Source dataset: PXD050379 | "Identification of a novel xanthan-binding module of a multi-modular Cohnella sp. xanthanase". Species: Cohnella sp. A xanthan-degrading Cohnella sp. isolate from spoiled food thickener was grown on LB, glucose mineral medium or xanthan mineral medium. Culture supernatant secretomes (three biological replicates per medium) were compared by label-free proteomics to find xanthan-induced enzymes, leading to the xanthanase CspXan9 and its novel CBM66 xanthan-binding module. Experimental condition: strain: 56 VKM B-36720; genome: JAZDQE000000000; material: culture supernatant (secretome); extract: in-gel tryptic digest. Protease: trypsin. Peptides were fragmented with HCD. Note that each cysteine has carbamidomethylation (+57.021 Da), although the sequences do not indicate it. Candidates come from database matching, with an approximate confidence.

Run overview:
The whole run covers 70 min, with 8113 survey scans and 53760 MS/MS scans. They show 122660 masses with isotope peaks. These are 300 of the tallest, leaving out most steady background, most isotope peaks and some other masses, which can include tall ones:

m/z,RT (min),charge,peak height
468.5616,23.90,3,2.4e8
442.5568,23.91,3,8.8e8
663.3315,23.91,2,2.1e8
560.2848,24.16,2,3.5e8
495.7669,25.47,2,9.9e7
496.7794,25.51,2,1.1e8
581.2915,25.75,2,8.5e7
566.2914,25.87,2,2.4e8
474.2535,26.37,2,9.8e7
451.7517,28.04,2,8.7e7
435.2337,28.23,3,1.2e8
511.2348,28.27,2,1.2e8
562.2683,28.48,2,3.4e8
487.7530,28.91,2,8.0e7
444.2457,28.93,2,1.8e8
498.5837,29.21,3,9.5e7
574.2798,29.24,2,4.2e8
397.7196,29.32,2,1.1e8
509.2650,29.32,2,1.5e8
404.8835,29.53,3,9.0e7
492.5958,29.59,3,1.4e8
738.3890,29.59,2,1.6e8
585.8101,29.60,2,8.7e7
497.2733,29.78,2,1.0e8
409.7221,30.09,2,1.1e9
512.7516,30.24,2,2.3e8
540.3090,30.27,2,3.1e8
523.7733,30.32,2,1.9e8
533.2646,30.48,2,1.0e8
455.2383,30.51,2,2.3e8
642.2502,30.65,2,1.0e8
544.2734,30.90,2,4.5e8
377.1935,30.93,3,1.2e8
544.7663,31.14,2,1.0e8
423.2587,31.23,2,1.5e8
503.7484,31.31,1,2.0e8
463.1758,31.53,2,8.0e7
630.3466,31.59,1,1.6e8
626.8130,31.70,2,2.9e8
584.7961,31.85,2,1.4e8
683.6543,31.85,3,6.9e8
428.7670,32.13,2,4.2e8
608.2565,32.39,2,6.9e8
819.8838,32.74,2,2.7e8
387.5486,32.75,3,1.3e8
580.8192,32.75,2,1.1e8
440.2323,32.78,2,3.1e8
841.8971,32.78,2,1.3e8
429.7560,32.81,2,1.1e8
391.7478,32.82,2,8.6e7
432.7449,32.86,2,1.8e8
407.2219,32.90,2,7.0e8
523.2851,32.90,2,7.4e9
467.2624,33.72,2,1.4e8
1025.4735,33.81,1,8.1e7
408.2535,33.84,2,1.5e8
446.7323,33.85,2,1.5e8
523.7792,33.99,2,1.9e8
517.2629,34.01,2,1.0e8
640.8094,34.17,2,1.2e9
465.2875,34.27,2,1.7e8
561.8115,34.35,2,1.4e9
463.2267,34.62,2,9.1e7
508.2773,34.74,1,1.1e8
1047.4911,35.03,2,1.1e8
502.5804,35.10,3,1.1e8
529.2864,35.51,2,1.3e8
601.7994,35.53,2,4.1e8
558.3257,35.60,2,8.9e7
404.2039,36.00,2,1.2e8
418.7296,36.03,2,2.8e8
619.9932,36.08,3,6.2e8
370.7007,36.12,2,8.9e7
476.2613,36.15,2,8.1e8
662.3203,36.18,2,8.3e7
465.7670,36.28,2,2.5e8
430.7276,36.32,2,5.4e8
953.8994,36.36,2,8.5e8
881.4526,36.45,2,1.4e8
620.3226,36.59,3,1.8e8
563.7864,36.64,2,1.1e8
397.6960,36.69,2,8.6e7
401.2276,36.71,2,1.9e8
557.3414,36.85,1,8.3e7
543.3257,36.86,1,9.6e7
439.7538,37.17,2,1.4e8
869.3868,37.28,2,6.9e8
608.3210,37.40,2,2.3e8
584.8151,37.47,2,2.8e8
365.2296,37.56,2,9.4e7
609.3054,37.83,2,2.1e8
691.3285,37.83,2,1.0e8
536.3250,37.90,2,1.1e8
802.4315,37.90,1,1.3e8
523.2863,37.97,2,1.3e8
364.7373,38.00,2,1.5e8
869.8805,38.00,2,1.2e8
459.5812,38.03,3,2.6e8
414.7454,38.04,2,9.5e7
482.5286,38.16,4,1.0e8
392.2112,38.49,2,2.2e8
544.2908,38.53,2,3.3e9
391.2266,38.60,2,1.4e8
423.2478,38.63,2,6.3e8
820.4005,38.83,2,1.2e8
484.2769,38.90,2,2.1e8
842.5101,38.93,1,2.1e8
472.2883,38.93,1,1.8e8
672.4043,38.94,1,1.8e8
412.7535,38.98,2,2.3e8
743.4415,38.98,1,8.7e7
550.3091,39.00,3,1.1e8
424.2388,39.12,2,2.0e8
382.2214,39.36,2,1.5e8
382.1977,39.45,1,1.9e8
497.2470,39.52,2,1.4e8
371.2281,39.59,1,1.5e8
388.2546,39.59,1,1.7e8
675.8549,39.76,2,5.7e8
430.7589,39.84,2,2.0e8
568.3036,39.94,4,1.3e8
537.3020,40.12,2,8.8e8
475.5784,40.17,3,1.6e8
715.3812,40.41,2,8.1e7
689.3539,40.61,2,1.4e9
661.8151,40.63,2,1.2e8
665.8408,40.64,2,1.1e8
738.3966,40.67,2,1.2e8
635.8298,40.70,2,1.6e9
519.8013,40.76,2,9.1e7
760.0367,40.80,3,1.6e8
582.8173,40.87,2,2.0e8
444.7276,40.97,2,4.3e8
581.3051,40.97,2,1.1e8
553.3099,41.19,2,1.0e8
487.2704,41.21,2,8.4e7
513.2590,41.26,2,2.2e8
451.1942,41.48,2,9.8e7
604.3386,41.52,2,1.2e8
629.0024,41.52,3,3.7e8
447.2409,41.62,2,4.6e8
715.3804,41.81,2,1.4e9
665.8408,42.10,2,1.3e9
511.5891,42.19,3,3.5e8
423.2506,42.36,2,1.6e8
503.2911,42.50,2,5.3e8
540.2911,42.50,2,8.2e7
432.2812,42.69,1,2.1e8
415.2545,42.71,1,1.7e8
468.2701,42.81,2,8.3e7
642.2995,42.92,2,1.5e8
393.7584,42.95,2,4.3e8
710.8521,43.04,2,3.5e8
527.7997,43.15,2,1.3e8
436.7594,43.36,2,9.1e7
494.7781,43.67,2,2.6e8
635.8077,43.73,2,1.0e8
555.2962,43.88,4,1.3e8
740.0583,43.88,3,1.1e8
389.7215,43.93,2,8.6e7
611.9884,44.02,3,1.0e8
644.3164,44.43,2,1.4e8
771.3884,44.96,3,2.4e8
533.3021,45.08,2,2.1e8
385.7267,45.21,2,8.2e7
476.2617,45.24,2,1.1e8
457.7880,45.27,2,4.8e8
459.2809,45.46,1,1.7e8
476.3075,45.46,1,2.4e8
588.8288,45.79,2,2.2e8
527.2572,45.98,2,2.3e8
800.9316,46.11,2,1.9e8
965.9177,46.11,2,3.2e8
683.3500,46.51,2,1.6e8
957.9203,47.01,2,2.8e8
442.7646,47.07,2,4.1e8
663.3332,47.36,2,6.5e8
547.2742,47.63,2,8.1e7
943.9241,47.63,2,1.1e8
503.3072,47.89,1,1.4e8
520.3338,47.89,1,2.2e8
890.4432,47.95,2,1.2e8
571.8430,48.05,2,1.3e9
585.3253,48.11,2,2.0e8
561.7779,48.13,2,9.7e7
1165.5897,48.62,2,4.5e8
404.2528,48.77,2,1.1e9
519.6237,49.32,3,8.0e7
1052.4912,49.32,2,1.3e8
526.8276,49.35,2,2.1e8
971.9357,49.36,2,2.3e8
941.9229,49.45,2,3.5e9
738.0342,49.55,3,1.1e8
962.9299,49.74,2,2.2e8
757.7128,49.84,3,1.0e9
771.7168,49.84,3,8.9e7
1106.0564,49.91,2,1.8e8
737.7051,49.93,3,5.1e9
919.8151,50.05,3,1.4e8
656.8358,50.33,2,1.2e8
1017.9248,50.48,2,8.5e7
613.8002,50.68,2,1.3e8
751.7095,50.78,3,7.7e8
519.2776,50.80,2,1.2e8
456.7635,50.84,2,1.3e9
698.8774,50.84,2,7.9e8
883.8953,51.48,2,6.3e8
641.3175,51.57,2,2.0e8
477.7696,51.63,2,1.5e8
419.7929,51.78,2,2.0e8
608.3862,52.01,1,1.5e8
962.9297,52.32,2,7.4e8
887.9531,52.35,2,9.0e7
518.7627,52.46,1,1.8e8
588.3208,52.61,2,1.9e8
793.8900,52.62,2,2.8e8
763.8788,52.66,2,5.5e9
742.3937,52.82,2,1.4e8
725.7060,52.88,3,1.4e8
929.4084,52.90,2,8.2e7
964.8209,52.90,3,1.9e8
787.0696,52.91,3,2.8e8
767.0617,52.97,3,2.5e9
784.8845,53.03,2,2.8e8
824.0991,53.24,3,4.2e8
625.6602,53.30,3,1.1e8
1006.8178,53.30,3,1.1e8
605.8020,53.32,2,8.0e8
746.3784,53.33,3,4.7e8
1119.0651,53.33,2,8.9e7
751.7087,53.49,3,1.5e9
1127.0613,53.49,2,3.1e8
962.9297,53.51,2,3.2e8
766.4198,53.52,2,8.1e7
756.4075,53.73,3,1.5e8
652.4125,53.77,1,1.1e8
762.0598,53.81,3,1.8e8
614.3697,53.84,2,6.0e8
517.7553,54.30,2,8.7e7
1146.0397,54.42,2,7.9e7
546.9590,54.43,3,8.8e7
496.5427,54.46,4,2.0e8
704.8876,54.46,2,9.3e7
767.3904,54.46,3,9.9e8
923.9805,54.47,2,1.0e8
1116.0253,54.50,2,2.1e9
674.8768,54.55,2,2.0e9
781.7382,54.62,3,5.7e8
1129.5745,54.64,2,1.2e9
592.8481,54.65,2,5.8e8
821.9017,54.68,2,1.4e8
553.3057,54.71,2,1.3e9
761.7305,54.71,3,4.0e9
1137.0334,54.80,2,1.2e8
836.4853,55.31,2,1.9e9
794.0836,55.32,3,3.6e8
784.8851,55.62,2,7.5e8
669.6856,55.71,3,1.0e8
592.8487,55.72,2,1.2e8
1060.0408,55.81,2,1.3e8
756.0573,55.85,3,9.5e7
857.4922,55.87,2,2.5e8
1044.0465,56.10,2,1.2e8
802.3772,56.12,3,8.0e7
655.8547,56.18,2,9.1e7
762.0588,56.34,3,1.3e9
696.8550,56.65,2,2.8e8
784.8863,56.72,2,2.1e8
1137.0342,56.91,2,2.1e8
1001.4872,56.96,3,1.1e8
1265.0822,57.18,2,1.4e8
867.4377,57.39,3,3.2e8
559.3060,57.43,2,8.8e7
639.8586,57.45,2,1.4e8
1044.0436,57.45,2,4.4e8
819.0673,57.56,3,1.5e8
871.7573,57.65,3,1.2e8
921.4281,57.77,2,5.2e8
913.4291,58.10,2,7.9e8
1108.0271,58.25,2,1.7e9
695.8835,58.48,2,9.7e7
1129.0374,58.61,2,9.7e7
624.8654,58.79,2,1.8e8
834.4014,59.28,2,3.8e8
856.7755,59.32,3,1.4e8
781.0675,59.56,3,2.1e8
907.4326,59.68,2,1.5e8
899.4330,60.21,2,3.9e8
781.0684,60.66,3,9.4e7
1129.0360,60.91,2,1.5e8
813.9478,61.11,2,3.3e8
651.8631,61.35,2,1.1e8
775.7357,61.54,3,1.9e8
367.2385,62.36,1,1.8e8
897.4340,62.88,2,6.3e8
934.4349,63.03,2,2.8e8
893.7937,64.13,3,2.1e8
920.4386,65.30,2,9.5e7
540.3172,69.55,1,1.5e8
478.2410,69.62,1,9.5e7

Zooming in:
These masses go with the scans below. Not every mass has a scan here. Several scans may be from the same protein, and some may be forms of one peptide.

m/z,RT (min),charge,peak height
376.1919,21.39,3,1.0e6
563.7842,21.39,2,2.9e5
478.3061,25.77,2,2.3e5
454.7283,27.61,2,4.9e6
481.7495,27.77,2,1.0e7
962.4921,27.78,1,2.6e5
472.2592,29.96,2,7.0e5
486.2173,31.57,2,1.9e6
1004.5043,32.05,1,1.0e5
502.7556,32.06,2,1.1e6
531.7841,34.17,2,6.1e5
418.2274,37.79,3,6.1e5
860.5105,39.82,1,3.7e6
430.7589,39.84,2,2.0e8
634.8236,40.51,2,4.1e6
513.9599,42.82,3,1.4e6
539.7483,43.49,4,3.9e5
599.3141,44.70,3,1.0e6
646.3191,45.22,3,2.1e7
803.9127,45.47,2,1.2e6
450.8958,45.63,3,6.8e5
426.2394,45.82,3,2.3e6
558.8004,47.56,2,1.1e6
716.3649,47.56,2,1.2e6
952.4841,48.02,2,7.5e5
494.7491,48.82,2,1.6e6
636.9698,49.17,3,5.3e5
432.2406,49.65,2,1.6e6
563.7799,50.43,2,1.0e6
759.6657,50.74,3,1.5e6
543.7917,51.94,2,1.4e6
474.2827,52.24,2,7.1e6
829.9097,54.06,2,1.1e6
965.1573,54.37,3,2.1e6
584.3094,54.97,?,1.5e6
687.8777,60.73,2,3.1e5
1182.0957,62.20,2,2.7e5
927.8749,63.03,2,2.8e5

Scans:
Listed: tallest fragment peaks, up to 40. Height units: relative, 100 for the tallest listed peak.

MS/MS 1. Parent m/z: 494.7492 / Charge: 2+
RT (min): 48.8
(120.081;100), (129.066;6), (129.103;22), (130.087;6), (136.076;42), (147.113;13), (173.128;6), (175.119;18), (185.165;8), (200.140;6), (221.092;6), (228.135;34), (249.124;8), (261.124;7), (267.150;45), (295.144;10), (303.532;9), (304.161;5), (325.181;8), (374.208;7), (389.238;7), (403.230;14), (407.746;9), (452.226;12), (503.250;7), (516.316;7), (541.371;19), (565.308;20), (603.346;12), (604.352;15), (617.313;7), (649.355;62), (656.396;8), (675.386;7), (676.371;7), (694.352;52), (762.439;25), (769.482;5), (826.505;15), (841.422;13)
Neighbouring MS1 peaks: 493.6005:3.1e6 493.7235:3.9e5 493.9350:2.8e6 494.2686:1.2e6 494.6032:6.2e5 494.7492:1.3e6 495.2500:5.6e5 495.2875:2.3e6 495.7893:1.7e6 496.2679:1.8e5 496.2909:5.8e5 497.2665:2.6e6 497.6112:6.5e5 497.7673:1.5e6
Possible identities:
  FFELYNR [confident]
Source protein: S-layer homology domain-containing protein (KB449_03540, A0ABT6TAZ2, Cohnella hashimotonis)
Interpreted peaks: 120.08 is immonium F, 136.08 is immonium Y, 175.12 is y1, 267.15 is a2, 295.14 is b2, 452.23 is y3, 565.31 is y4, 694.35 is y5, 841.42 is y6
Probable second peptide in the scan: AGVLPYLEK, 2+, precursor 495.29. Ions: 129.07 is b2, 147.11 is y1, 228.14 is b3, 389.24 is y3, 649.36 is y5, 762.44 is y6

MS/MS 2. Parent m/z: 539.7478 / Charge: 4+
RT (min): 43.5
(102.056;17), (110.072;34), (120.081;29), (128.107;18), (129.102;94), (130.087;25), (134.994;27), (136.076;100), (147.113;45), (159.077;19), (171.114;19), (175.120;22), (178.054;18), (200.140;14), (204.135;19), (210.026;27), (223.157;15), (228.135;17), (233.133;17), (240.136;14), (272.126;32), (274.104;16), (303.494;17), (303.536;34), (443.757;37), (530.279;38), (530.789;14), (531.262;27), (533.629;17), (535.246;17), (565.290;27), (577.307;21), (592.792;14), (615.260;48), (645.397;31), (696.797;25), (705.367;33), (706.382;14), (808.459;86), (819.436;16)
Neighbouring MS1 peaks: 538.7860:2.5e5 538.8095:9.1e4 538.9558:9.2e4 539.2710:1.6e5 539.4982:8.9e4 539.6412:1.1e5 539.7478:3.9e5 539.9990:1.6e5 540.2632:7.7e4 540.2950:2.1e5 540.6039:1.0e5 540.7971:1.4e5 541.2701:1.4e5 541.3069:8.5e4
Possible identities:
  GWHIAPTYGEDNHDATWGK selected as M+1 [probable]
Source protein: S-layer homology domain-containing protein (KB449_03540, A0ABT6TAZ2, Cohnella hashimotonis)
Interpreted peaks: 102.06 is immonium E, 110.07 is immonium H, 129.10 is y1-18, 130.09 is y1-17, 136.08 is immonium Y, 147.11 is y1, 204.14 is y2, 535.25 is parent-17^4+, 565.29 is b5, 615.26 is y11^2+, 696.80 is y12^2+

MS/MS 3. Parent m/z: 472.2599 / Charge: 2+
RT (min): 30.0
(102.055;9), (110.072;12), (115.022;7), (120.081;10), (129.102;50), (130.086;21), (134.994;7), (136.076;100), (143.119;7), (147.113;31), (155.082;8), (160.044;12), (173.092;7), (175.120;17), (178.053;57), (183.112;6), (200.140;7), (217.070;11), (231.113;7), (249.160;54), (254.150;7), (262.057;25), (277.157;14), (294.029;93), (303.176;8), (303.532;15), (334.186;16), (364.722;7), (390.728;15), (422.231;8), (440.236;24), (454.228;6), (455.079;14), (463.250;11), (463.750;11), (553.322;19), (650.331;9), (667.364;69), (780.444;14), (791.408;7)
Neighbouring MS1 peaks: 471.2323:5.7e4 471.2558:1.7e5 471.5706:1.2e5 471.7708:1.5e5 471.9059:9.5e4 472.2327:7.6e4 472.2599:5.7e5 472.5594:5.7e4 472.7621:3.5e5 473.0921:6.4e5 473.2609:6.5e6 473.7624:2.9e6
Possible identities:
  YLNLHQR [confident]
Source protein: Copper amine oxidase-like N-terminal domain-containing protein (KB449_30485, A0ABT6TR29, Cohnella hashimotonis)
Interpreted peaks: 110.07 is immonium H, 136.08 is immonium Y, 175.12 is y1, 249.16 is a2, 277.16 is b2, 303.18 is y2, 334.19 is y5^2+, 390.73 is y6^2+, 440.24 is y3, 463.25 is parent-18^2+, 463.75 is parent-17^2+, 553.32 is y4, 650.33 is y5-17, 667.36 is y5, 780.44 is y6

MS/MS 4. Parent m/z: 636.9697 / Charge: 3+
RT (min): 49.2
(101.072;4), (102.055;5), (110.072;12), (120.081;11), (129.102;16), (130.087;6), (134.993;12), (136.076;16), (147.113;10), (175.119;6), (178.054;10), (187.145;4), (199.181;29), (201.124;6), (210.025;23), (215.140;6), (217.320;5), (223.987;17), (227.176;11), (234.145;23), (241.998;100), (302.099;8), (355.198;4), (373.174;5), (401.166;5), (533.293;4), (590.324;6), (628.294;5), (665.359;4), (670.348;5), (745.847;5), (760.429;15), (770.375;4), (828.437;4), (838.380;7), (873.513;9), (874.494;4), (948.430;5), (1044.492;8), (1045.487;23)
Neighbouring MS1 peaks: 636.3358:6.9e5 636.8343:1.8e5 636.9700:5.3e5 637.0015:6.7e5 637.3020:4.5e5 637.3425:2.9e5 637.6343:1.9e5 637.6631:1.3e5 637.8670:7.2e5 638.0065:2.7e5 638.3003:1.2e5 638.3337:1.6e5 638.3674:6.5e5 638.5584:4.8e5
Possible identities:
  AN[Deamidated]SHFATAFYQHLADSK [possible]
  ANSHFATAFYQ[Deamidated]HLADSK [unlikely]
Localization is not certain.
Source protein: Antithrombin-III (SERPINC1, P41361, Bos taurus), a common contaminant, if the peptide is right
Interpreted peaks for the first candidate: 101.07 is immonium Q, 110.07 is immonium H, 120.08 is immonium F, 129.10 is y1-18, 130.09 is y1-17, 136.08 is immonium Y, 147.11 is y1, 234.15 is y2, 533.29 is y5, 670.35 is y6, 838.38 is b15^2+, 948.43 is b9

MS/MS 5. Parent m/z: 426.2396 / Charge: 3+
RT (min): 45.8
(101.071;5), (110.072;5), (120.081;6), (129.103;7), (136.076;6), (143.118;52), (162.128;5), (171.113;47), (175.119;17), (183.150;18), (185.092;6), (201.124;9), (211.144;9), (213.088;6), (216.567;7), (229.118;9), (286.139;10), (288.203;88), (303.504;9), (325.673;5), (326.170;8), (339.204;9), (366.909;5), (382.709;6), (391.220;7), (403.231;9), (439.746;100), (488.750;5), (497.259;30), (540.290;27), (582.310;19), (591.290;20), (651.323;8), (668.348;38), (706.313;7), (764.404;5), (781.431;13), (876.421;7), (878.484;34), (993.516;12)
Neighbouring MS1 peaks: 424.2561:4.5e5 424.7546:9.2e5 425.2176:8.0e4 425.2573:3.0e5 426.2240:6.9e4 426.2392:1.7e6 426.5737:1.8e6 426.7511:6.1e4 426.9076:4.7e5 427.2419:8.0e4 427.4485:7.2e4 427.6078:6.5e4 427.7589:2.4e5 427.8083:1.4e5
Possible identities:
  LGIDPLQHDIR [confident]
Source protein: Glycine--tRNA ligase alpha subunit (glyQ, A0ABT6TIE6, Cohnella hashimotonis)
Interpreted peaks: 101.07 is immonium Q, 110.07 is immonium H, 143.12 is a2, 171.11 is b2, 175.12 is y1, 183.15 is int(PL-28), 185.09 is int(DP-28), 201.12 is int(ID-28), 211.14 is int(PL), 213.09 is int(DP), 229.12 is int(ID), 286.14 is int(GID), 288.20 is y2, 325.67 is y5-18^2+, 326.17 is int(IDP), 339.20 is int(PLQ), 382.71 is y6-17^2+, 391.22 is y6^2+, 403.23 is y3, 439.75 is y7^2+, 488.75 is y8-17^2+, 497.26 is y8^2+, 540.29 is y4, 582.31 is y10^2+, 591.29 is int(PLQHD), 651.32 is y5-17, 668.35 is y5, 764.40 is y6-17, 781.43 is y6, 878.48 is y7, 993.52 is y8

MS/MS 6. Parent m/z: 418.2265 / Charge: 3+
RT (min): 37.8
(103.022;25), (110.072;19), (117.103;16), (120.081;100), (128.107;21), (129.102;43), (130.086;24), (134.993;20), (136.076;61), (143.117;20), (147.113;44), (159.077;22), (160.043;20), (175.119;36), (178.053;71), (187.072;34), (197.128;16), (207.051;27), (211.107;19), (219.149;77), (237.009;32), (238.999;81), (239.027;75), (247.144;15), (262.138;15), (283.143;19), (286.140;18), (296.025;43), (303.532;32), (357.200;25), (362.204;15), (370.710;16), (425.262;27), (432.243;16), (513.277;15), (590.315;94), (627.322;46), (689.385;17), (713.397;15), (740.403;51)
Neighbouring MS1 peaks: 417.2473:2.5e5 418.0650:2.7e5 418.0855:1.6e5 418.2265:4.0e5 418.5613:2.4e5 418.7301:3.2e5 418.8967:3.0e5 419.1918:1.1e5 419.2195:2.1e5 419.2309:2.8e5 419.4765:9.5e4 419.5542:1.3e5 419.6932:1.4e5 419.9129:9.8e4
Possible identities:
  VQDAVLSDHLR [probable]
Source protein: Germination protein YpeB (ypeB, A0ABT6TF38, Cohnella hashimotonis)
Interpreted peaks: 110.07 is immonium H, 175.12 is y1, 211.11 is b2-17, 262.14 is y4-17^2+, 370.71 is y6^2+, 425.26 is y3, 513.28 is b5, 627.32 is y5, 740.40 is y6

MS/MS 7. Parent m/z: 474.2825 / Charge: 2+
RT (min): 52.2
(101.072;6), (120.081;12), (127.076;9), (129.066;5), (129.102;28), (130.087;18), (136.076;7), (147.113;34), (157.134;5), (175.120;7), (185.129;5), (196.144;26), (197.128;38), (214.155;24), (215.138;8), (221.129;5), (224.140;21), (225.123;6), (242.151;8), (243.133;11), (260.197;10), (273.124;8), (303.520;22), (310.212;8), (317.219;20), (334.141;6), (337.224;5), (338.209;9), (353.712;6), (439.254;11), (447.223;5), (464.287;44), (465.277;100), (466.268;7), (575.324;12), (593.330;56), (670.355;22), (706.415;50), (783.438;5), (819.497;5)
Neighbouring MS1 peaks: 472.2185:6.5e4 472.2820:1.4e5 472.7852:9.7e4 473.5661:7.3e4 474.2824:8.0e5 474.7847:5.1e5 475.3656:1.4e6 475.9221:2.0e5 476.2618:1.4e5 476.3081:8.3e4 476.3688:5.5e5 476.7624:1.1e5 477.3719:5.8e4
Possible identities:
  QLIEFGLK [confident]
Source protein: Meso-diaminopimelate D-dehydrogenase (DFP98_12723, A0A3D9IMI5, Cohnella phaseoli)
Interpreted peaks: 101.07 is a1, 120.08 is immonium F, 129.10 is y1-18, 130.09 is y1-17, 147.11 is y1, 214.16 is a2, 215.14 is int(IE-28), 224.14 is b2-18, 225.12 is b2-17, 242.15 is b2, 243.13 is int(IE), 260.20 is y2, 317.22 is y3, 334.14 is int(EFG), 337.22 is b3-18, 338.21 is b3-17, 353.71 is y6^2+, 447.22 is int(IEFG), 464.29 is y4, 465.28 is parent-18^2+, 466.27 is b4-18, 575.32 is y5-18, 593.33 is y5, 670.36 is b6-18, 706.42 is y6, 783.44 is b7-18, 819.50 is y7

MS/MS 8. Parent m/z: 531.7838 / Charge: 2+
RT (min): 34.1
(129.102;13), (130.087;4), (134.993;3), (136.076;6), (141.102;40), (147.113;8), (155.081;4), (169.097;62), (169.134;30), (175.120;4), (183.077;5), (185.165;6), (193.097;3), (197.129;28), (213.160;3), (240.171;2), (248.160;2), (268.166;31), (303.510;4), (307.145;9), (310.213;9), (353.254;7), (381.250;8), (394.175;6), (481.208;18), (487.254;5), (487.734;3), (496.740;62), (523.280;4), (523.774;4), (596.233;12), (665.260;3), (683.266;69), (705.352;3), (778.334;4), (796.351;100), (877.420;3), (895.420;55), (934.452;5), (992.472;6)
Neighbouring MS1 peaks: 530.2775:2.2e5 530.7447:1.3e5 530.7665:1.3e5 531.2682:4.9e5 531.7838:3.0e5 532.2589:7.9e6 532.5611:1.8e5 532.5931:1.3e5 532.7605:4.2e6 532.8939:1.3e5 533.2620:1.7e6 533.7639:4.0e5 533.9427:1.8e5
Possible identities:
  KGGSDWALTK [possible]
Source protein: S-layer homology domain-containing protein (KB449_03540, A0ABT6TAZ2, Cohnella hashimotonis), if the peptide is right
Interpreted peaks: 129.10 is y1-18, 130.09 is y1-17, 147.11 is y1, 169.10 is b2-17, 248.16 is y2, 307.15 is b6-18^2+, 934.45 is y9

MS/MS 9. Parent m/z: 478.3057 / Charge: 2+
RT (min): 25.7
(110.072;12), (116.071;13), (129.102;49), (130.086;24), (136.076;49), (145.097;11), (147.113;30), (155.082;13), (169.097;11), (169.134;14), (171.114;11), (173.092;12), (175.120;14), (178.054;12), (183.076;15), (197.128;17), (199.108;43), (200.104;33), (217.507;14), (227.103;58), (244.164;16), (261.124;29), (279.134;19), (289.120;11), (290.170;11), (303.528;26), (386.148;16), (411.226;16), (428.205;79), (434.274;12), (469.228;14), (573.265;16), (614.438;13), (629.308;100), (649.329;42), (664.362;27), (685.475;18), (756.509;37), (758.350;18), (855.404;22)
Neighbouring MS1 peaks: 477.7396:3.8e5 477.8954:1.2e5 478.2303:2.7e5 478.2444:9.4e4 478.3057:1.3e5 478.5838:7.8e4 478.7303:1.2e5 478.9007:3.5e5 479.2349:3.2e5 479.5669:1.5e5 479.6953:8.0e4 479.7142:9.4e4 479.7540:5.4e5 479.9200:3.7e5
Possible identities:
  AQAAVVIKR [likely]
Source protein: YVTN family beta-propeller protein (DFP98_10256, A0A3D9KM15, Cohnella phaseoli), if the peptide is right
Interpreted peaks: 175.12 is y1, 183.08 is b2-17, 200.10 is b2, 434.27 is y8-17^2+, 614.44 is y5, 685.48 is y6, 756.51 is y7

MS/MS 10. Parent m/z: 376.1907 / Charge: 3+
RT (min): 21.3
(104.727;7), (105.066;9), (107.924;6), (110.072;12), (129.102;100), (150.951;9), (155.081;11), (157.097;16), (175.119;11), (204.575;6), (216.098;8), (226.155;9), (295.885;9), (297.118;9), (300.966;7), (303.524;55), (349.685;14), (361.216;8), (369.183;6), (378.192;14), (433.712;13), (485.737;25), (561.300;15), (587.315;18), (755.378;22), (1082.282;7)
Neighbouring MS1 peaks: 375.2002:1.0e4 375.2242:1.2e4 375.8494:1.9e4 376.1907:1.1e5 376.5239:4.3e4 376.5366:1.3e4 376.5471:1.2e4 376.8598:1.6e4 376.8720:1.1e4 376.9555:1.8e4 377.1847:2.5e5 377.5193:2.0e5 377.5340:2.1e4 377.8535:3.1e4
Possible identities:
  GVSQGHSDAIR [confident]
Source protein: Meso-diaminopimelate D-dehydrogenase (DFP98_12723, A0A3D9IMI5, Cohnella phaseoli)
Interpreted peaks: 110.07 is immonium H, 129.10 is a2, 157.10 is b2, 175.12 is y1, 216.10 is int(SQ), 349.69 is y6^2+, 369.18 is y7-18^2+, 378.19 is y7^2+, 433.71 is y8-17^2+, 485.74 is y9^2+, 561.30 is y5, 755.38 is y7

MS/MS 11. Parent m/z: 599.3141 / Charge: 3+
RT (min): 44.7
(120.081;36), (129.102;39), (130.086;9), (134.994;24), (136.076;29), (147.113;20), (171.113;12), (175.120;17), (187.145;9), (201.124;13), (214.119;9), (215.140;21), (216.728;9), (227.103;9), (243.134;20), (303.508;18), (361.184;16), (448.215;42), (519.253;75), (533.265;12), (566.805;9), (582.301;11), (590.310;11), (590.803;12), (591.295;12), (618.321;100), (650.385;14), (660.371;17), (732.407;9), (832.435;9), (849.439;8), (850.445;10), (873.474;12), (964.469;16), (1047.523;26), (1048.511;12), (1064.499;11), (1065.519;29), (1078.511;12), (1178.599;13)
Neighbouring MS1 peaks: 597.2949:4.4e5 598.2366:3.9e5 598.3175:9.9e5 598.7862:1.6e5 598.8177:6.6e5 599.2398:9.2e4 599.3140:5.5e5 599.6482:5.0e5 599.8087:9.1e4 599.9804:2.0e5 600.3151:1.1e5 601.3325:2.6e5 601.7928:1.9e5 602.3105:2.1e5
Possible identities:
  KLGASGTSFDTIVASGER [confident]
Source protein: Xaa-Pro peptidase family protein (KB449_10245, A0ABT6TF18, Cohnella hashimotonis)
Interpreted peaks: 120.08 is immonium F, 171.11 is int(LG), 175.12 is y1, 187.15 is int(TI-28), 215.14 is int(TI), 361.18 is y3, 448.22 is y4, 519.25 is y5, 533.27 is b11^2+, 591.30 is y11^2+, 618.32 is y6, 849.44 is b9, 964.47 is b10, 1047.52 is b11-18, 1065.52 is b11, 1178.60 is b12

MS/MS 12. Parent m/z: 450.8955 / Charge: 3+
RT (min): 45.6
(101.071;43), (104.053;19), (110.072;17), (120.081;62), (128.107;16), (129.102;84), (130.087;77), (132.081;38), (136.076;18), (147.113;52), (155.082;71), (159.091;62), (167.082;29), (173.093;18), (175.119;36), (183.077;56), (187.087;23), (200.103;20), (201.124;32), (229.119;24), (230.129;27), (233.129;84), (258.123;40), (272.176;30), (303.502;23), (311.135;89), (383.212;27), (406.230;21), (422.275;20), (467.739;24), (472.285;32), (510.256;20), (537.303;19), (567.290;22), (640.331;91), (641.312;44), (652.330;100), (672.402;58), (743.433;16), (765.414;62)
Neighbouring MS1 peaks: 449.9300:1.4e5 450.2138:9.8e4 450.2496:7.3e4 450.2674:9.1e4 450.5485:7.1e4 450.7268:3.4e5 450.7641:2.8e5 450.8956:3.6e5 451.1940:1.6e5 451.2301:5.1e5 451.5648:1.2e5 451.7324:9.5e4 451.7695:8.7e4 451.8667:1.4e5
Possible identities: not identified

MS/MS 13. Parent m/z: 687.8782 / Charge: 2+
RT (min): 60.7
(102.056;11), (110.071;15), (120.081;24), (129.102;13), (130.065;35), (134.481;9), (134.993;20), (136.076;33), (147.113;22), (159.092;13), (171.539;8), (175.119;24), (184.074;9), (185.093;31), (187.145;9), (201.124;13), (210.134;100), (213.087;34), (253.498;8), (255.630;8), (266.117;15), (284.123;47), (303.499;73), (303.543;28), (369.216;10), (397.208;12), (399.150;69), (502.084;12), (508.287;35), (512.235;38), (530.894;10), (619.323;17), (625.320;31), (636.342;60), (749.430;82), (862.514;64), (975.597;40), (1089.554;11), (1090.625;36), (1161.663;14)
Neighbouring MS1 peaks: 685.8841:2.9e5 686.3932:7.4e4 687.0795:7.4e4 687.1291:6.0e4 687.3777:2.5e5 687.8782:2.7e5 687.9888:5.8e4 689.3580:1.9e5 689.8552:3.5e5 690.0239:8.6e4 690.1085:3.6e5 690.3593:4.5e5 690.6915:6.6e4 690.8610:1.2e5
Possible identities:
  DPADLLIQGLYR selected as M+1 [confident]
Source protein: DUF3786 domain-containing protein (KB449_13835, A0ABT6TGT5, Cohnella hashimotonis)
Interpreted peaks: 136.08 is immonium Y, 175.12 is y1, 185.09 is a2, 213.09 is b2, 284.12 is b3, 397.21 is int(PADL), 399.15 is b4, 508.29 is y4, 512.24 is b5, 619.32 is y5-17, 625.32 is b6, 636.34 is y5, 749.43 is y6, 862.51 is y7, 975.60 is y8, 1090.63 is y9, 1161.66 is y10

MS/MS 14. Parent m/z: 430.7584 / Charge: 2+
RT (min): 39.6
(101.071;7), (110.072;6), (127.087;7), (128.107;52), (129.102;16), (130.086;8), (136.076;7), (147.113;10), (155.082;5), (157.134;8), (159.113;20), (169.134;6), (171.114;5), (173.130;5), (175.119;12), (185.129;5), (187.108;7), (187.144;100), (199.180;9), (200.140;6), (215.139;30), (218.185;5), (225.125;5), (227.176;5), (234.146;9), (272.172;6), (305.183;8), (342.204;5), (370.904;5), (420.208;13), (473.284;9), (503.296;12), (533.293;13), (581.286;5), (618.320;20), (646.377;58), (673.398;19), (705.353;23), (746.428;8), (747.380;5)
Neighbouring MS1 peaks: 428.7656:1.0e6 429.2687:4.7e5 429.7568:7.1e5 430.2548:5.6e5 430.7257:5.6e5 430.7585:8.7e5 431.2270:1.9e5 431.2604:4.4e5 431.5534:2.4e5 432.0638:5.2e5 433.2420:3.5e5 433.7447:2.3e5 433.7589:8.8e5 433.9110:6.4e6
Possible identities:
  TILIDASK [confident]
Source protein: S-layer homology domain-containing protein (KB449_03540, A0ABT6TAZ2, Cohnella hashimotonis)
Interpreted peaks: 129.10 is y1-18, 130.09 is y1-17, 147.11 is y1, 187.14 is a2, 199.18 is int(IL-28), 215.14 is b2, 227.18 is int(IL), 234.15 is y2, 305.18 is y3, 342.20 is int(LID), 420.21 is y4, 533.29 is y5, 646.38 is y6

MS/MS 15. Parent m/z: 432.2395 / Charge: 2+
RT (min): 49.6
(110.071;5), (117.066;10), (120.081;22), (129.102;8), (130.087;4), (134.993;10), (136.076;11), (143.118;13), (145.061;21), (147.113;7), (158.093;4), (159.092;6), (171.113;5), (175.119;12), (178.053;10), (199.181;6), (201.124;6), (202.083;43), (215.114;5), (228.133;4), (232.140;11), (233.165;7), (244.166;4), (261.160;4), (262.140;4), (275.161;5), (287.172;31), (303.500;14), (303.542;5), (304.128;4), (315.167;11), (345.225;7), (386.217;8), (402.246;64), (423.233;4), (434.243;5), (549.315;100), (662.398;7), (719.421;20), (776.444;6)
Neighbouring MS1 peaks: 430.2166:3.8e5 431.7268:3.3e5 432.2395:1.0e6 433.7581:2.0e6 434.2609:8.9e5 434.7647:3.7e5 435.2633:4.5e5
Possible identities:
  SGGLLMTGK [likely]
Source protein: Glycoside hydrolase family 31 protein (KB449_01340, A0ABT6T9S7, Cohnella hashimotonis), if the peptide is right
Interpreted peaks: 117.07 is a2, 129.10 is y1-18, 130.09 is y1-17, 143.12 is int(GL-28), 145.06 is b2, 147.11 is y1, 171.11 is int(GL), 202.08 is b3, 275.16 is y5^2+, 287.17 is y3-18, 315.17 is b4, 423.23 is parent-18^2+, 549.32 is y5, 662.40 is y6, 719.42 is y7, 776.44 is y8

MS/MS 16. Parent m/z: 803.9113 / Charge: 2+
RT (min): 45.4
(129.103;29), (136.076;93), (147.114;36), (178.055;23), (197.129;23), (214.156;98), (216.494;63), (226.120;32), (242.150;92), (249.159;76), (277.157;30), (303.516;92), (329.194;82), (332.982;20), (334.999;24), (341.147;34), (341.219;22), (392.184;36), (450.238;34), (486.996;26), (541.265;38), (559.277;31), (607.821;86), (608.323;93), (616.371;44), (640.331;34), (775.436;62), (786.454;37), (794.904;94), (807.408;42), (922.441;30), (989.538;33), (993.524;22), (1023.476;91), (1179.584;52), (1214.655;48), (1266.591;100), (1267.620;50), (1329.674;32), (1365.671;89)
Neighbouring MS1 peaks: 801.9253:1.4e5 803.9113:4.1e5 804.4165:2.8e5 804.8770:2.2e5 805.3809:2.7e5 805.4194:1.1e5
Possible identities:
  QIVSGVTDTTFEPGR [confident]
Source protein: S-layer homology domain-containing protein (KB449_03540, A0ABT6TAZ2, Cohnella hashimotonis)
Interpreted peaks: 214.16 is a2, 242.15 is b2, 329.19 is y3, 341.22 is b3, 794.90 is parent-18^2+, 807.41 is y7, 922.44 is y8, 1023.48 is y9, 1179.58 is y11, 1266.59 is y12, 1365.67 is y13

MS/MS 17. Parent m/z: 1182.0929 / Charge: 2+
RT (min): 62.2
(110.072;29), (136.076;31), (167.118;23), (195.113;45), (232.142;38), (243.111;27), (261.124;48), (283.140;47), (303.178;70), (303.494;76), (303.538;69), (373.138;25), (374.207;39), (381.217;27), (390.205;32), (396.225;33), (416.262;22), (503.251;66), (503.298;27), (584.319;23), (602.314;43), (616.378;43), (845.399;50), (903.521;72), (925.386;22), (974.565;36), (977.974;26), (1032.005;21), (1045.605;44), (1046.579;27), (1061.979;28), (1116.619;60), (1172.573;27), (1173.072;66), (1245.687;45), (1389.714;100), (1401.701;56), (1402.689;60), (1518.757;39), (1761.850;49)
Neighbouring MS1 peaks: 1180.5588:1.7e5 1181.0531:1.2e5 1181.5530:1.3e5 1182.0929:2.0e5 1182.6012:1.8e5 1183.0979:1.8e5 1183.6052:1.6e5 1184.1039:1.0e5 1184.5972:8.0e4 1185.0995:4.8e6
Possible identities:
  [Acetyl]-AFLEVNEEGSEAAASTVISIAGR [probable]
Source protein: Antithrombin-III (SERPINC1, P41361, Bos taurus), a common contaminant
Interpreted peaks: 232.14 is y2, 243.11 is b2-18, 261.12 is b2, 303.18 is y3, 373.14 is int(NEE), 374.21 is b3, 390.21 is int(FLE), 416.26 is y4, 503.25 is b4, 503.30 is y5, 584.32 is b5-18, 602.31 is b5, 616.38 is y6, 845.40 is b7, 903.52 is y9, 974.57 is y10, 1045.61 is y11, 1116.62 is y12, 1173.07 is parent-18^2+, 1245.69 is y13, 1389.71 is y15, 1518.76 is y16, 1761.85 is y18

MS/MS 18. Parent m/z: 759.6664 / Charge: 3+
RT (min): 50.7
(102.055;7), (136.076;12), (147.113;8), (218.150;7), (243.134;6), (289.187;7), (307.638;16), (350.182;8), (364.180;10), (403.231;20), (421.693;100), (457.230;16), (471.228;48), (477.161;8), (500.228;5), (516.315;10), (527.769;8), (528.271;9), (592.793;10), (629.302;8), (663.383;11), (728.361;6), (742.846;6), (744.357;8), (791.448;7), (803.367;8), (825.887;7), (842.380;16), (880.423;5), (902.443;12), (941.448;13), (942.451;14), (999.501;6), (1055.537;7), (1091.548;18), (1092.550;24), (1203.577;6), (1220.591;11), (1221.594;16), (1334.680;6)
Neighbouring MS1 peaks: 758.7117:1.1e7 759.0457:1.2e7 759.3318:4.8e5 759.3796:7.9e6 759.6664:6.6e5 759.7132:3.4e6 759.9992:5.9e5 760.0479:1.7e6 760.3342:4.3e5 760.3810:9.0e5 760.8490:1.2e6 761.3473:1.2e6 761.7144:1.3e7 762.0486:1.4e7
Possible identities:
  ESYDM[Oxidation]FACSGILFNHESPR selected as M+1 [possible]
  HGSGSGHSSSHGQHGSGSGRSSSR [unlikely]
The fragments do not clearly separate these candidates.
Source protein: GDP-mannose 4,6-dehydratase (gmd, A0A3D9KF20, Cohnella phaseoli), if the peptide is right
Interpreted peaks for the first candidate: 102.06 is a1, 136.08 is immonium Y, 471.23 is y4-17, 477.16 is b4-18, 744.36 is y13^2+, 999.50 is y8

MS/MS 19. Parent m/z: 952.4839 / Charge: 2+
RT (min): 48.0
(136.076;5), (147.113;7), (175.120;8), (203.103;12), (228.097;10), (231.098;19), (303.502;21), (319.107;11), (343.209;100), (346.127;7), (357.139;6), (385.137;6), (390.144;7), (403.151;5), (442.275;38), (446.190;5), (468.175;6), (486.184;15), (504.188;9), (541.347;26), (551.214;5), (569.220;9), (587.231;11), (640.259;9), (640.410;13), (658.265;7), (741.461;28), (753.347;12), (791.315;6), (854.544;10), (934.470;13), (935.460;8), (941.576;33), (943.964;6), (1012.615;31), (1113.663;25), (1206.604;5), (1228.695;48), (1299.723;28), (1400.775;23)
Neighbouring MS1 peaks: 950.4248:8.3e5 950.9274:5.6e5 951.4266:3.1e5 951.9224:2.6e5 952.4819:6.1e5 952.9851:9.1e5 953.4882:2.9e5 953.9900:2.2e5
Possible identities:
  [Formyl]-TSDATTADTGEISVIVPAK [unlikely]
Source protein: S-layer homology domain-containing protein (KB449_03540, A0ABT6TAZ2, Cohnella hashimotonis), if the peptide is right
Interpreted peaks: 147.11 is y1, 385.14 is b4-18, 403.15 is b4, 486.18 is b5-18, 587.23 is b6-18, 658.27 is b7-18, 791.32 is b8, 943.96 is parent-17^2+, 1012.62 is y10, 1113.66 is y11, 1228.70 is y12, 1299.72 is y13, 1400.78 is y14

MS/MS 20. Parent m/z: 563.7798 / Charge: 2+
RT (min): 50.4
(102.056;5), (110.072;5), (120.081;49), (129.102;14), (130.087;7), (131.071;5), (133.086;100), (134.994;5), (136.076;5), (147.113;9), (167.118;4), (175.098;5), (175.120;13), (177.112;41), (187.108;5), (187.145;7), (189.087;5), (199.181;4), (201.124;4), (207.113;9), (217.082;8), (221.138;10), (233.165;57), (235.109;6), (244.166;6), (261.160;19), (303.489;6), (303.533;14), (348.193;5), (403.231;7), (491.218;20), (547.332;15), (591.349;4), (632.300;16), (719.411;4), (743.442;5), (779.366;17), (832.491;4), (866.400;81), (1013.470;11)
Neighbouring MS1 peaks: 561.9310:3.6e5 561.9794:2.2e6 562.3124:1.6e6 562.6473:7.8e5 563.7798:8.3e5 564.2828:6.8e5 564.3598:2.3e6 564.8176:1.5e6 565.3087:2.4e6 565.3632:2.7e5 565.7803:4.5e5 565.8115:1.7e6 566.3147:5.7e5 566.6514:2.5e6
Possible identities:
  LFSFNDVER [confident]
Source protein: MerR family glutamine synthetase transcriptional repressor (DFP98_10979, A0A3D9JTT4, Cohnella phaseoli)
Interpreted peaks: 102.06 is immonium E, 120.08 is immonium F, 175.12 is y1, 207.11 is int(FS-28), 233.17 is a2, 235.11 is int(FS), 261.16 is b2, 348.19 is b3, 403.23 is y3, 632.30 is y5, 779.37 is y6, 866.40 is y7, 1013.47 is y8

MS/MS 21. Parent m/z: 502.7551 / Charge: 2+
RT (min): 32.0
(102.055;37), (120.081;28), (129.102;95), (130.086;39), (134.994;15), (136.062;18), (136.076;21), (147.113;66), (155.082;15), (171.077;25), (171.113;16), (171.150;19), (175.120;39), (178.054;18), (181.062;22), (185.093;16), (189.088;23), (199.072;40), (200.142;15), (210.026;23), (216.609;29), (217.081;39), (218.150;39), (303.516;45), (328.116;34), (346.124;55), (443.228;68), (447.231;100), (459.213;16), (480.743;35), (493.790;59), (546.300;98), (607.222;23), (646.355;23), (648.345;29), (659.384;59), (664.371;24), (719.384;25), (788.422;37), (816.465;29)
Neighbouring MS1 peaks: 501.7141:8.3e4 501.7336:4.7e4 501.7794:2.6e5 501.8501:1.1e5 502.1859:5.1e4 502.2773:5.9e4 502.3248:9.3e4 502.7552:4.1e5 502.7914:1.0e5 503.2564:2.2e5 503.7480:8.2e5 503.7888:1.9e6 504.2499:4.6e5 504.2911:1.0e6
Possible identities:
  [Acetyl]-SSELVSANR [probable]
Source protein: Antithrombin-III (SERPINC1, P41361, Bos taurus), a common contaminant
Interpreted peaks: 102.06 is a1, 175.12 is y1, 189.09 is a2, 199.07 is b2-18, 217.08 is b2, 328.12 is b3-18, 346.12 is b3, 447.23 is y4, 459.21 is b4, 546.30 is y5, 659.38 is y6, 788.42 is y7

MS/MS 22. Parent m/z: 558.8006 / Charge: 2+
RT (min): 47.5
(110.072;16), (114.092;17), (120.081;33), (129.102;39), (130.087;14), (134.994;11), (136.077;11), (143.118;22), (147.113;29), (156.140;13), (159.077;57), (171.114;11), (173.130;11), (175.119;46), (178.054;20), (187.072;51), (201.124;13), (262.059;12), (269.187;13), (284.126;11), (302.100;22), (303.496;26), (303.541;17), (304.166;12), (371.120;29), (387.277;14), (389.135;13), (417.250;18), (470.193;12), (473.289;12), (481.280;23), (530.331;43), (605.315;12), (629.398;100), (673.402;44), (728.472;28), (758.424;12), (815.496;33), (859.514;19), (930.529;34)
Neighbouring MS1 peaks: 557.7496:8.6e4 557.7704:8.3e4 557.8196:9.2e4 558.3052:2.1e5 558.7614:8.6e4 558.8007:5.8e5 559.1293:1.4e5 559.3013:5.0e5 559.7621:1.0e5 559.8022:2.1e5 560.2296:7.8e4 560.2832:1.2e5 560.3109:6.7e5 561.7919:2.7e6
Possible identities:
  DADSVVLLER [confident]
Source protein: 2-C-methyl-D-erythritol 2,4-cyclodiphosphate synthase (ispF, A0ABT6T9V0, Cohnella hashimotonis)
Interpreted peaks: 159.08 is a2, 175.12 is y1, 187.07 is b2, 302.10 is b3, 304.17 is y2, 371.12 is b4-18, 389.14 is b4, 417.25 is y3, 470.19 is b5-18, 530.33 is y4, 629.40 is y5, 728.47 is y6, 815.50 is y7, 930.53 is y8

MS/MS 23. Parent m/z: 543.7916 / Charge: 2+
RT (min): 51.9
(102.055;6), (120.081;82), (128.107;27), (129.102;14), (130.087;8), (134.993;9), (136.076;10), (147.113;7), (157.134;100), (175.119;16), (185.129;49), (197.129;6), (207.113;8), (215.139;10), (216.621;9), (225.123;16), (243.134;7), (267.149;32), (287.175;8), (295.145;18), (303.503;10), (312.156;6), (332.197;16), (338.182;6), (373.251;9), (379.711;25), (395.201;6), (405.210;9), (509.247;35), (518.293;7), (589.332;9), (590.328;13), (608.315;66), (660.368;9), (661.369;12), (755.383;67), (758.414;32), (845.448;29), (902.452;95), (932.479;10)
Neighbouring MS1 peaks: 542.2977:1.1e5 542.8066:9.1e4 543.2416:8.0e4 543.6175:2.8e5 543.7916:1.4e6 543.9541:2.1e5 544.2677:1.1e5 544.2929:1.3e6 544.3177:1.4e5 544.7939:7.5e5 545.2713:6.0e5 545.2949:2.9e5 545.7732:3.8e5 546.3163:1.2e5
Possible identities:
  AIFFVNGYR [confident]
Source protein: Peptidoglycan/xylan/chitin deacetylase (PgdA/CDA1 family) (DFP98_14464, A0A3D9I0P1, Cohnella phaseoli)
Interpreted peaks: 120.08 is immonium F, 136.08 is immonium Y, 157.13 is a2, 175.12 is y1, 185.13 is b2, 267.15 is int(FF-28), 295.15 is int(FF), 332.20 is b3, 338.18 is y2, 395.20 is y3, 509.25 is y4, 608.32 is y5, 755.38 is y6, 902.45 is y7

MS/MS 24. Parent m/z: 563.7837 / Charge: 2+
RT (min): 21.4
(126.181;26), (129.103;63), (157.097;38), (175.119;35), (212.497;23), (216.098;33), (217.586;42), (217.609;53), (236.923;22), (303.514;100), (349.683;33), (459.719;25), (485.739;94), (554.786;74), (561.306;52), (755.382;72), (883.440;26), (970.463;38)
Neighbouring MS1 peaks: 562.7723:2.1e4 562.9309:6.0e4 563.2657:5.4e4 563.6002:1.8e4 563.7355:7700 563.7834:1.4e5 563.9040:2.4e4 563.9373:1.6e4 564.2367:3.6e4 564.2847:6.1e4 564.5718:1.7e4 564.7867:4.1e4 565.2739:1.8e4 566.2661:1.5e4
Same neutral mass as scan 10, in a different charge state and at about the same time. Shared peaks include that scan's b2, y1, y5, y6^2+, y7 and y9^2+.
Possible identities:
  GVSQGHSDAIR [confident]
Source protein: Meso-diaminopimelate D-dehydrogenase (DFP98_12723, A0A3D9IMI5, Cohnella phaseoli)
Interpreted peaks: 129.10 is a2, 157.10 is b2, 175.12 is y1, 216.10 is int(SQ), 349.68 is y6^2+, 485.74 is y9^2+, 561.31 is y5, 755.38 is y7, 883.44 is y8, 970.46 is y9

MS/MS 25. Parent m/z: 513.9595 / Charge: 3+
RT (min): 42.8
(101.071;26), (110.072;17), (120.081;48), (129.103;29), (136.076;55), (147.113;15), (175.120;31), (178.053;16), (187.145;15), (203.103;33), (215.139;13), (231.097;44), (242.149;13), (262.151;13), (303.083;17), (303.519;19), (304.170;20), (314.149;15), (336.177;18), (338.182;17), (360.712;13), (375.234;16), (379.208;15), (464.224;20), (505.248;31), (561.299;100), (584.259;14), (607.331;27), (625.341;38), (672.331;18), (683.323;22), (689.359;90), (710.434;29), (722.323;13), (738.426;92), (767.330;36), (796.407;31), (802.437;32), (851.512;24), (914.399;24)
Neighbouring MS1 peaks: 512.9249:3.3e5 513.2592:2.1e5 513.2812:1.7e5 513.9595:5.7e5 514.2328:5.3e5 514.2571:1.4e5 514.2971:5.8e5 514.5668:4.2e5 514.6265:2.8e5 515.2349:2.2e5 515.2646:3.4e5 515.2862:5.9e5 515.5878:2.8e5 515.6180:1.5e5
Possible identities:
  RPGQVSLIQGELSR [confident]
Source protein: MerR family glutamine synthetase transcriptional repressor (DFP98_10979, A0A3D9JTT4, Cohnella phaseoli)
Interpreted peaks: 101.07 is immonium Q, 175.12 is y1, 242.15 is int(IQ), 262.15 is y2, 304.17 is b6-18^2+, 336.18 is y6-18^2+, 360.71 is b7-18^2+, 375.23 is y3, 561.30 is y5, 607.33 is b6-18, 625.34 is b6, 672.33 is y6-17, 689.36 is y6, 710.43 is a7, 738.43 is b7, 802.44 is y7, 851.51 is b8

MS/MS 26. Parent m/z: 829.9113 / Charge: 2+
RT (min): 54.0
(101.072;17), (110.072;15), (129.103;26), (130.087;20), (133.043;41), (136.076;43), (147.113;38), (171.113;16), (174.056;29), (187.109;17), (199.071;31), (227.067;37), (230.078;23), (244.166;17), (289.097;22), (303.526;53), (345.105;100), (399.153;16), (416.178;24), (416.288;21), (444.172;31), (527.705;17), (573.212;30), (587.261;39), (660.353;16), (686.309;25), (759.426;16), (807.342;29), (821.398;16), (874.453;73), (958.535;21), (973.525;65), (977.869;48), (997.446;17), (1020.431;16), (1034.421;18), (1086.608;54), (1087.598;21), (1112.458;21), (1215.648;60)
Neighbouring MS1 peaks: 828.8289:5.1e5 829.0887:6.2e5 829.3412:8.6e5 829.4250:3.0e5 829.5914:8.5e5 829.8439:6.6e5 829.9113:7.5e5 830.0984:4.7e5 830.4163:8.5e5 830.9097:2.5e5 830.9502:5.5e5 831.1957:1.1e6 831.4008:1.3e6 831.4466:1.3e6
Possible identities:
  DGGDVELVDVEDGIVK [confident]
Source protein: NifU family protein (KB449_04830, A0ABT6TBQ6, Cohnella hashimotonis)
Interpreted peaks: 129.10 is y1-18, 130.09 is y1-17, 147.11 is y1, 171.11 is int(GI), 230.08 is b3, 345.11 is b4, 416.18 is a5, 416.29 is y4, 444.17 is b5, 573.21 is b6, 660.35 is y6, 686.31 is b7, 759.43 is y7, 821.40 is parent-17^2+, 874.45 is y8, 973.53 is y9, 1086.61 is y10, 1215.65 is y11

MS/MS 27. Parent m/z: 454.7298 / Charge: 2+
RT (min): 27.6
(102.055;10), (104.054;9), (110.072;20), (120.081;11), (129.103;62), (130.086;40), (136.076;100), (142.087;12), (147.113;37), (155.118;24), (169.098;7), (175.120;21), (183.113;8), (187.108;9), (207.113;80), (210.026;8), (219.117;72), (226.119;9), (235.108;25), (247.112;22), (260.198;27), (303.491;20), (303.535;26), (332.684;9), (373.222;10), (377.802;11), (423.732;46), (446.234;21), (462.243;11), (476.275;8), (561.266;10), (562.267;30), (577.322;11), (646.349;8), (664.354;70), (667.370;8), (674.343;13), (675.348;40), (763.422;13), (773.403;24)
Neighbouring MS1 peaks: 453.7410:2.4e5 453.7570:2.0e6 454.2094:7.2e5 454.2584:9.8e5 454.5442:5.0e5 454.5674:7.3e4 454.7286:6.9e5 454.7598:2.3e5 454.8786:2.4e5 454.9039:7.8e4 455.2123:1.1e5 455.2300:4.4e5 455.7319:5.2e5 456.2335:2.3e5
Possible identities: unknown

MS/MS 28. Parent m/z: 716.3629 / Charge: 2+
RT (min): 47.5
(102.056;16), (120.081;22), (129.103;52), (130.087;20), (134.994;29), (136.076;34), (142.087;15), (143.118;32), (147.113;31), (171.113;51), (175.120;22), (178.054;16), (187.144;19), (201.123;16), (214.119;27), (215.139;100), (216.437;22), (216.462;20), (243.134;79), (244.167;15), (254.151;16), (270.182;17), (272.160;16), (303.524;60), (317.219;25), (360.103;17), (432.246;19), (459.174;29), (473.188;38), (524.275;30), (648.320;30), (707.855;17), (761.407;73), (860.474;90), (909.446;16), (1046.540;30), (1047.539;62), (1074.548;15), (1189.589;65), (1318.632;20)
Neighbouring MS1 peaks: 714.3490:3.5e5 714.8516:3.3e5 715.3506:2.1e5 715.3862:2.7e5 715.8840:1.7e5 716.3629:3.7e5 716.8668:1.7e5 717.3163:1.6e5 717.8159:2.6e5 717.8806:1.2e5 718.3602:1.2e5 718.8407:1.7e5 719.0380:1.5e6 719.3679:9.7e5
Possible identities:
  IEDDVVLTDDGIK [confident]
Source protein: Xaa-Pro peptidase family protein (KB449_10245, A0ABT6TF18, Cohnella hashimotonis)
Interpreted peaks: 102.06 is immonium E, 129.10 is y1-18, 130.09 is y1-17, 143.12 is int(GI-28), 147.11 is y1, 171.11 is int(GI), 215.14 is a2, 243.13 is b2, 317.22 is y3, 360.10 is int(EDD), 432.25 is y4, 459.17 is int(EDDV), 473.19 is b4, 648.32 is y6, 707.86 is parent-17^2+, 761.41 is y7, 860.47 is y8, 1189.59 is y11, 1318.63 is y12

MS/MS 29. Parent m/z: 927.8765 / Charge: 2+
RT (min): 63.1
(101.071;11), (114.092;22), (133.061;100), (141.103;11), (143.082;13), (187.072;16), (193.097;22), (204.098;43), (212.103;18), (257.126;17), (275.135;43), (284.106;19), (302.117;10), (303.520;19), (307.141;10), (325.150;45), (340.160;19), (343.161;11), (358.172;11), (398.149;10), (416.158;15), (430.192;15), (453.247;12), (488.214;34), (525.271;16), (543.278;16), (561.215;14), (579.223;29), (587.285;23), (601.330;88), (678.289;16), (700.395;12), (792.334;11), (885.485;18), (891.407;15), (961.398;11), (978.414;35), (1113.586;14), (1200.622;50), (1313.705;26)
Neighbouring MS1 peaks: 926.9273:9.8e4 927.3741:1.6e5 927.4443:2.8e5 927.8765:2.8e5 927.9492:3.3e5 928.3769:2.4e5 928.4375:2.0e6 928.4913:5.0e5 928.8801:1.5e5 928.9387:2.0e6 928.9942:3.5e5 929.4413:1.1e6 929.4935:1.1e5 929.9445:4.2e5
Possible identities: unassigned

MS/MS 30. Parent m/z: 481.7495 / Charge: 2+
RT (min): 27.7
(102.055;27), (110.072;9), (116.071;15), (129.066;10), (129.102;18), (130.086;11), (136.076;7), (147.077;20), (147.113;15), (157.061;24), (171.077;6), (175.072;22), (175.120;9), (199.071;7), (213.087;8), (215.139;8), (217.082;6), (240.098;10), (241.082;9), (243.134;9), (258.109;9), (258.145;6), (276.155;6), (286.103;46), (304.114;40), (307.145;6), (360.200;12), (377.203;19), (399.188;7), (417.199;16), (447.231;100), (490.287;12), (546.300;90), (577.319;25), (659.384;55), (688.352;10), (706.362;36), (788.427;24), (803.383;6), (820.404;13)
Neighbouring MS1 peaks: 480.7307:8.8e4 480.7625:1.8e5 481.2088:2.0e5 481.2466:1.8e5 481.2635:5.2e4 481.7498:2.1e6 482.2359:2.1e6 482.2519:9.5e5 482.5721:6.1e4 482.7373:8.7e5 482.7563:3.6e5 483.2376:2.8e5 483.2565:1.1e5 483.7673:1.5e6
Relative to scan 21, the neutral mass is about 42.01 Da lighter. The peaks in common include that scan's y1, y4, y5, y6 and y7. Shifted by that mass: that scan's b2 to 175.07, b3 to 304.11, b4 to 417.20.
Possible identities:
  SSELVSANR [confident]
Source protein: Antithrombin-III (SERPINC1, P41361, Bos taurus), a common contaminant
Interpreted peaks: 102.06 is immonium E, 147.08 is a2, 157.06 is b2-18, 175.07 is b2, 175.12 is y1, 199.07 is int(SE-18), 215.14 is int(EL-28), 217.08 is int(SE), 243.13 is int(EL), 258.15 is int(VSA), 286.10 is b3-18, 304.11 is b3, 360.20 is y3, 399.19 is b4-18, 417.20 is b4, 447.23 is y4, 546.30 is y5, 659.38 is y6, 788.43 is y7

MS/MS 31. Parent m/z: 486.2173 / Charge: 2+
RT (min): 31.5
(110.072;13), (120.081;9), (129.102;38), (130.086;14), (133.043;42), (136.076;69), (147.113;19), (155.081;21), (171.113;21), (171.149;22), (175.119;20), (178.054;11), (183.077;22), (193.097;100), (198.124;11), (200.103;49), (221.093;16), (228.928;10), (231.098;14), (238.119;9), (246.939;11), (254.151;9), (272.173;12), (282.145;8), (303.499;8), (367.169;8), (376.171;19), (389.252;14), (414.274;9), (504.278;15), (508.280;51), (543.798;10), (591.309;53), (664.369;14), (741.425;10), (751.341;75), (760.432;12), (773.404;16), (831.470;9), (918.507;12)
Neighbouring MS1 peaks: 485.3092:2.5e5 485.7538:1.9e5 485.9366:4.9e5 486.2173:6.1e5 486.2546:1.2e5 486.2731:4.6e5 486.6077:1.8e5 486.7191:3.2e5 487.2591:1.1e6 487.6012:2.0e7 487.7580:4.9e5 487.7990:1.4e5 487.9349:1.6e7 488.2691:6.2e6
Possible identities:
  GYCSDLTR [probable]
Source protein: Xaa-Pro peptidase family protein (KB449_10245, A0ABT6TF18, Cohnella hashimotonis)
Interpreted peaks: 133.04 is immonium C(cam), 136.08 is immonium Y, 175.12 is y1, 193.10 is a2, 221.09 is b2, 367.17 is y6-18^2+, 376.17 is y6^2+, 389.25 is y3, 504.28 is y4, 591.31 is y5, 751.34 is y6

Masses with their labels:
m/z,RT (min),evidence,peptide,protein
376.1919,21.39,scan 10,GVSQGHSDAIR,Meso-diaminopimelate D-dehydrogenase (A0A3D9IMI5)
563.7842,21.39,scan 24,GVSQGHSDAIR,Meso-diaminopimelate D-dehydrogenase (A0A3D9IMI5)
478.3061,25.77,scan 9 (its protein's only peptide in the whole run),AQAAVVIKR (uncertain),"YVTN family beta-propeller protein (A0A3D9KM15), if the peptide is right (rests on one peptide)"
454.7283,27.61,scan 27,no label,-
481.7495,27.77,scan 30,SSELVSANR,"SERPINC1 of Bos taurus, a contaminant"
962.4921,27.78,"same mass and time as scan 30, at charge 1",SSELVSANR,"SERPINC1 of Bos taurus, a contaminant"
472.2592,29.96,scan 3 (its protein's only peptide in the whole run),YLNLHQR,Copper amine oxidase-like N-terminal domain-containing protein (A0ABT6TR29) (rests on one peptide)
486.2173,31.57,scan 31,GYCSDLTR,Xaa-Pro peptidase family protein (A0ABT6TF18)
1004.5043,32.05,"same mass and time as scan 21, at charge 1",[Acetyl]-SSELVSANR,"SERPINC1 of Bos taurus, a contaminant"
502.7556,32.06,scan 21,[Acetyl]-SSELVSANR,"SERPINC1 of Bos taurus, a contaminant"
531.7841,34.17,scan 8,KGGSDWALTK (uncertain),"S-layer homology domain-containing protein (A0ABT6TAZ2), if the peptide is right"
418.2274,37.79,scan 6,VQDAVLSDHLR,ypeB
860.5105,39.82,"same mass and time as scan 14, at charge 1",TILIDASK,S-layer homology domain-containing protein (A0ABT6TAZ2)
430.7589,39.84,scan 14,TILIDASK,S-layer homology domain-containing protein (A0ABT6TAZ2)
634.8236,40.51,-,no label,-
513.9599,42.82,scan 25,RPGQVSLIQGELSR,MerR family glutamine synthetase transcriptional repressor (A0A3D9JTT4)
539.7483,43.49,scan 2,GWHIAPTYGEDNHDATWGK selected as M+1,S-layer homology domain-containing protein (A0ABT6TAZ2)
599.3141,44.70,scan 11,KLGASGTSFDTIVASGER,Xaa-Pro peptidase family protein (A0ABT6TF18)
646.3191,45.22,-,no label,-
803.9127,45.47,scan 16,QIVSGVTDTTFEPGR,S-layer homology domain-containing protein (A0ABT6TAZ2)
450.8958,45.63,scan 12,no label,-
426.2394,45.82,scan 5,LGIDPLQHDIR,glyQ
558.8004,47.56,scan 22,DADSVVLLER,ispF
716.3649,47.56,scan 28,IEDDVVLTDDGIK,Xaa-Pro peptidase family protein (A0ABT6TF18)
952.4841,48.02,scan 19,[Formyl]-TSDATTADTGEISVIVPAK (only a guess),"S-layer homology domain-containing protein (A0ABT6TAZ2), if the peptide is right"
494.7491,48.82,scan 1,FFELYNR,S-layer homology domain-containing protein (A0ABT6TAZ2)
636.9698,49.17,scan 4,AN[Deamidated]SHFATAFYQHLADSK (uncertain),"SERPINC1 of Bos taurus, a contaminant, if the peptide is right"
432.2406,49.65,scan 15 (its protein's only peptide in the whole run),SGGLLMTGK (uncertain),"Glycoside hydrolase family 31 protein (A0ABT6T9S7), if the peptide is right (rests on one peptide)"
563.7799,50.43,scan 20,LFSFNDVER,MerR family glutamine synthetase transcriptional repressor (A0A3D9JTT4)
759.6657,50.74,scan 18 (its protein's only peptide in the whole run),ESYDM[Oxidation]FACSGILFNHESPR selected as M+1 (uncertain),"gmd, if the peptide is right (rests on one peptide)"
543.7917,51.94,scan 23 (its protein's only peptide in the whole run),AIFFVNGYR,Peptidoglycan/xylan/chitin deacetylase (PgdA/CDA1 family) (A0A3D9I0P1) (rests on one peptide)
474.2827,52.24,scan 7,QLIEFGLK,Meso-diaminopimelate D-dehydrogenase (A0A3D9IMI5)
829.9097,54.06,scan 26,DGGDVELVDVEDGIVK,NifU family protein (A0ABT6TBQ6)
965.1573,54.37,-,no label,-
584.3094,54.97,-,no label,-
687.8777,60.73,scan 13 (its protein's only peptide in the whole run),DPADLLIQGLYR selected as M+1,DUF3786 domain-containing protein (A0ABT6TGT5) (rests on one peptide)
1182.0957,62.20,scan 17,[Acetyl]-AFLEVNEEGSEAAASTVISIAGR,"SERPINC1 of Bos taurus, a contaminant"
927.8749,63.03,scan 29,no label,-

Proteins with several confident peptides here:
- Scans 1, 2, 14 and 16: 4 peptides of S-layer homology domain-containing protein (KB449_03540, A0ABT6TAZ2, Cohnella hashimotonis). These scans cover residues 419-425, 1301-1319, 1576-1583 and 2456-2470 of its 2614 residues. Scans 8 and 19 may belong here too.
- Scans 7, 10 and 24: 2 peptides of Meso-diaminopimelate D-dehydrogenase (DFP98_12723, A0A3D9IMI5, Cohnella phaseoli). These scans cover residues 150-160 and 264-271 of its 325 residues.
- Scans 11, 28 and 31: 3 peptides of Xaa-Pro peptidase family protein (KB449_10245, A0ABT6TF18, Cohnella hashimotonis). These scans cover residues 177-194, 223-230 and 334-346 of its 359 residues.
- Scans 17, 21 and 30: 2 peptides of Antithrombin-III (SERPINC1, P41361, Bos taurus), a common contaminant. These scans cover residues 170-178 and 404-426 of its 465 residues. Scan 4 may belong here too.
- Scans 20 and 25: 2 peptides of MerR family glutamine synthetase transcriptional repressor (DFP98_10979, A0A3D9JTT4, Cohnella phaseoli). These scans cover residues 48-56 and 119-132 of its 137 residues.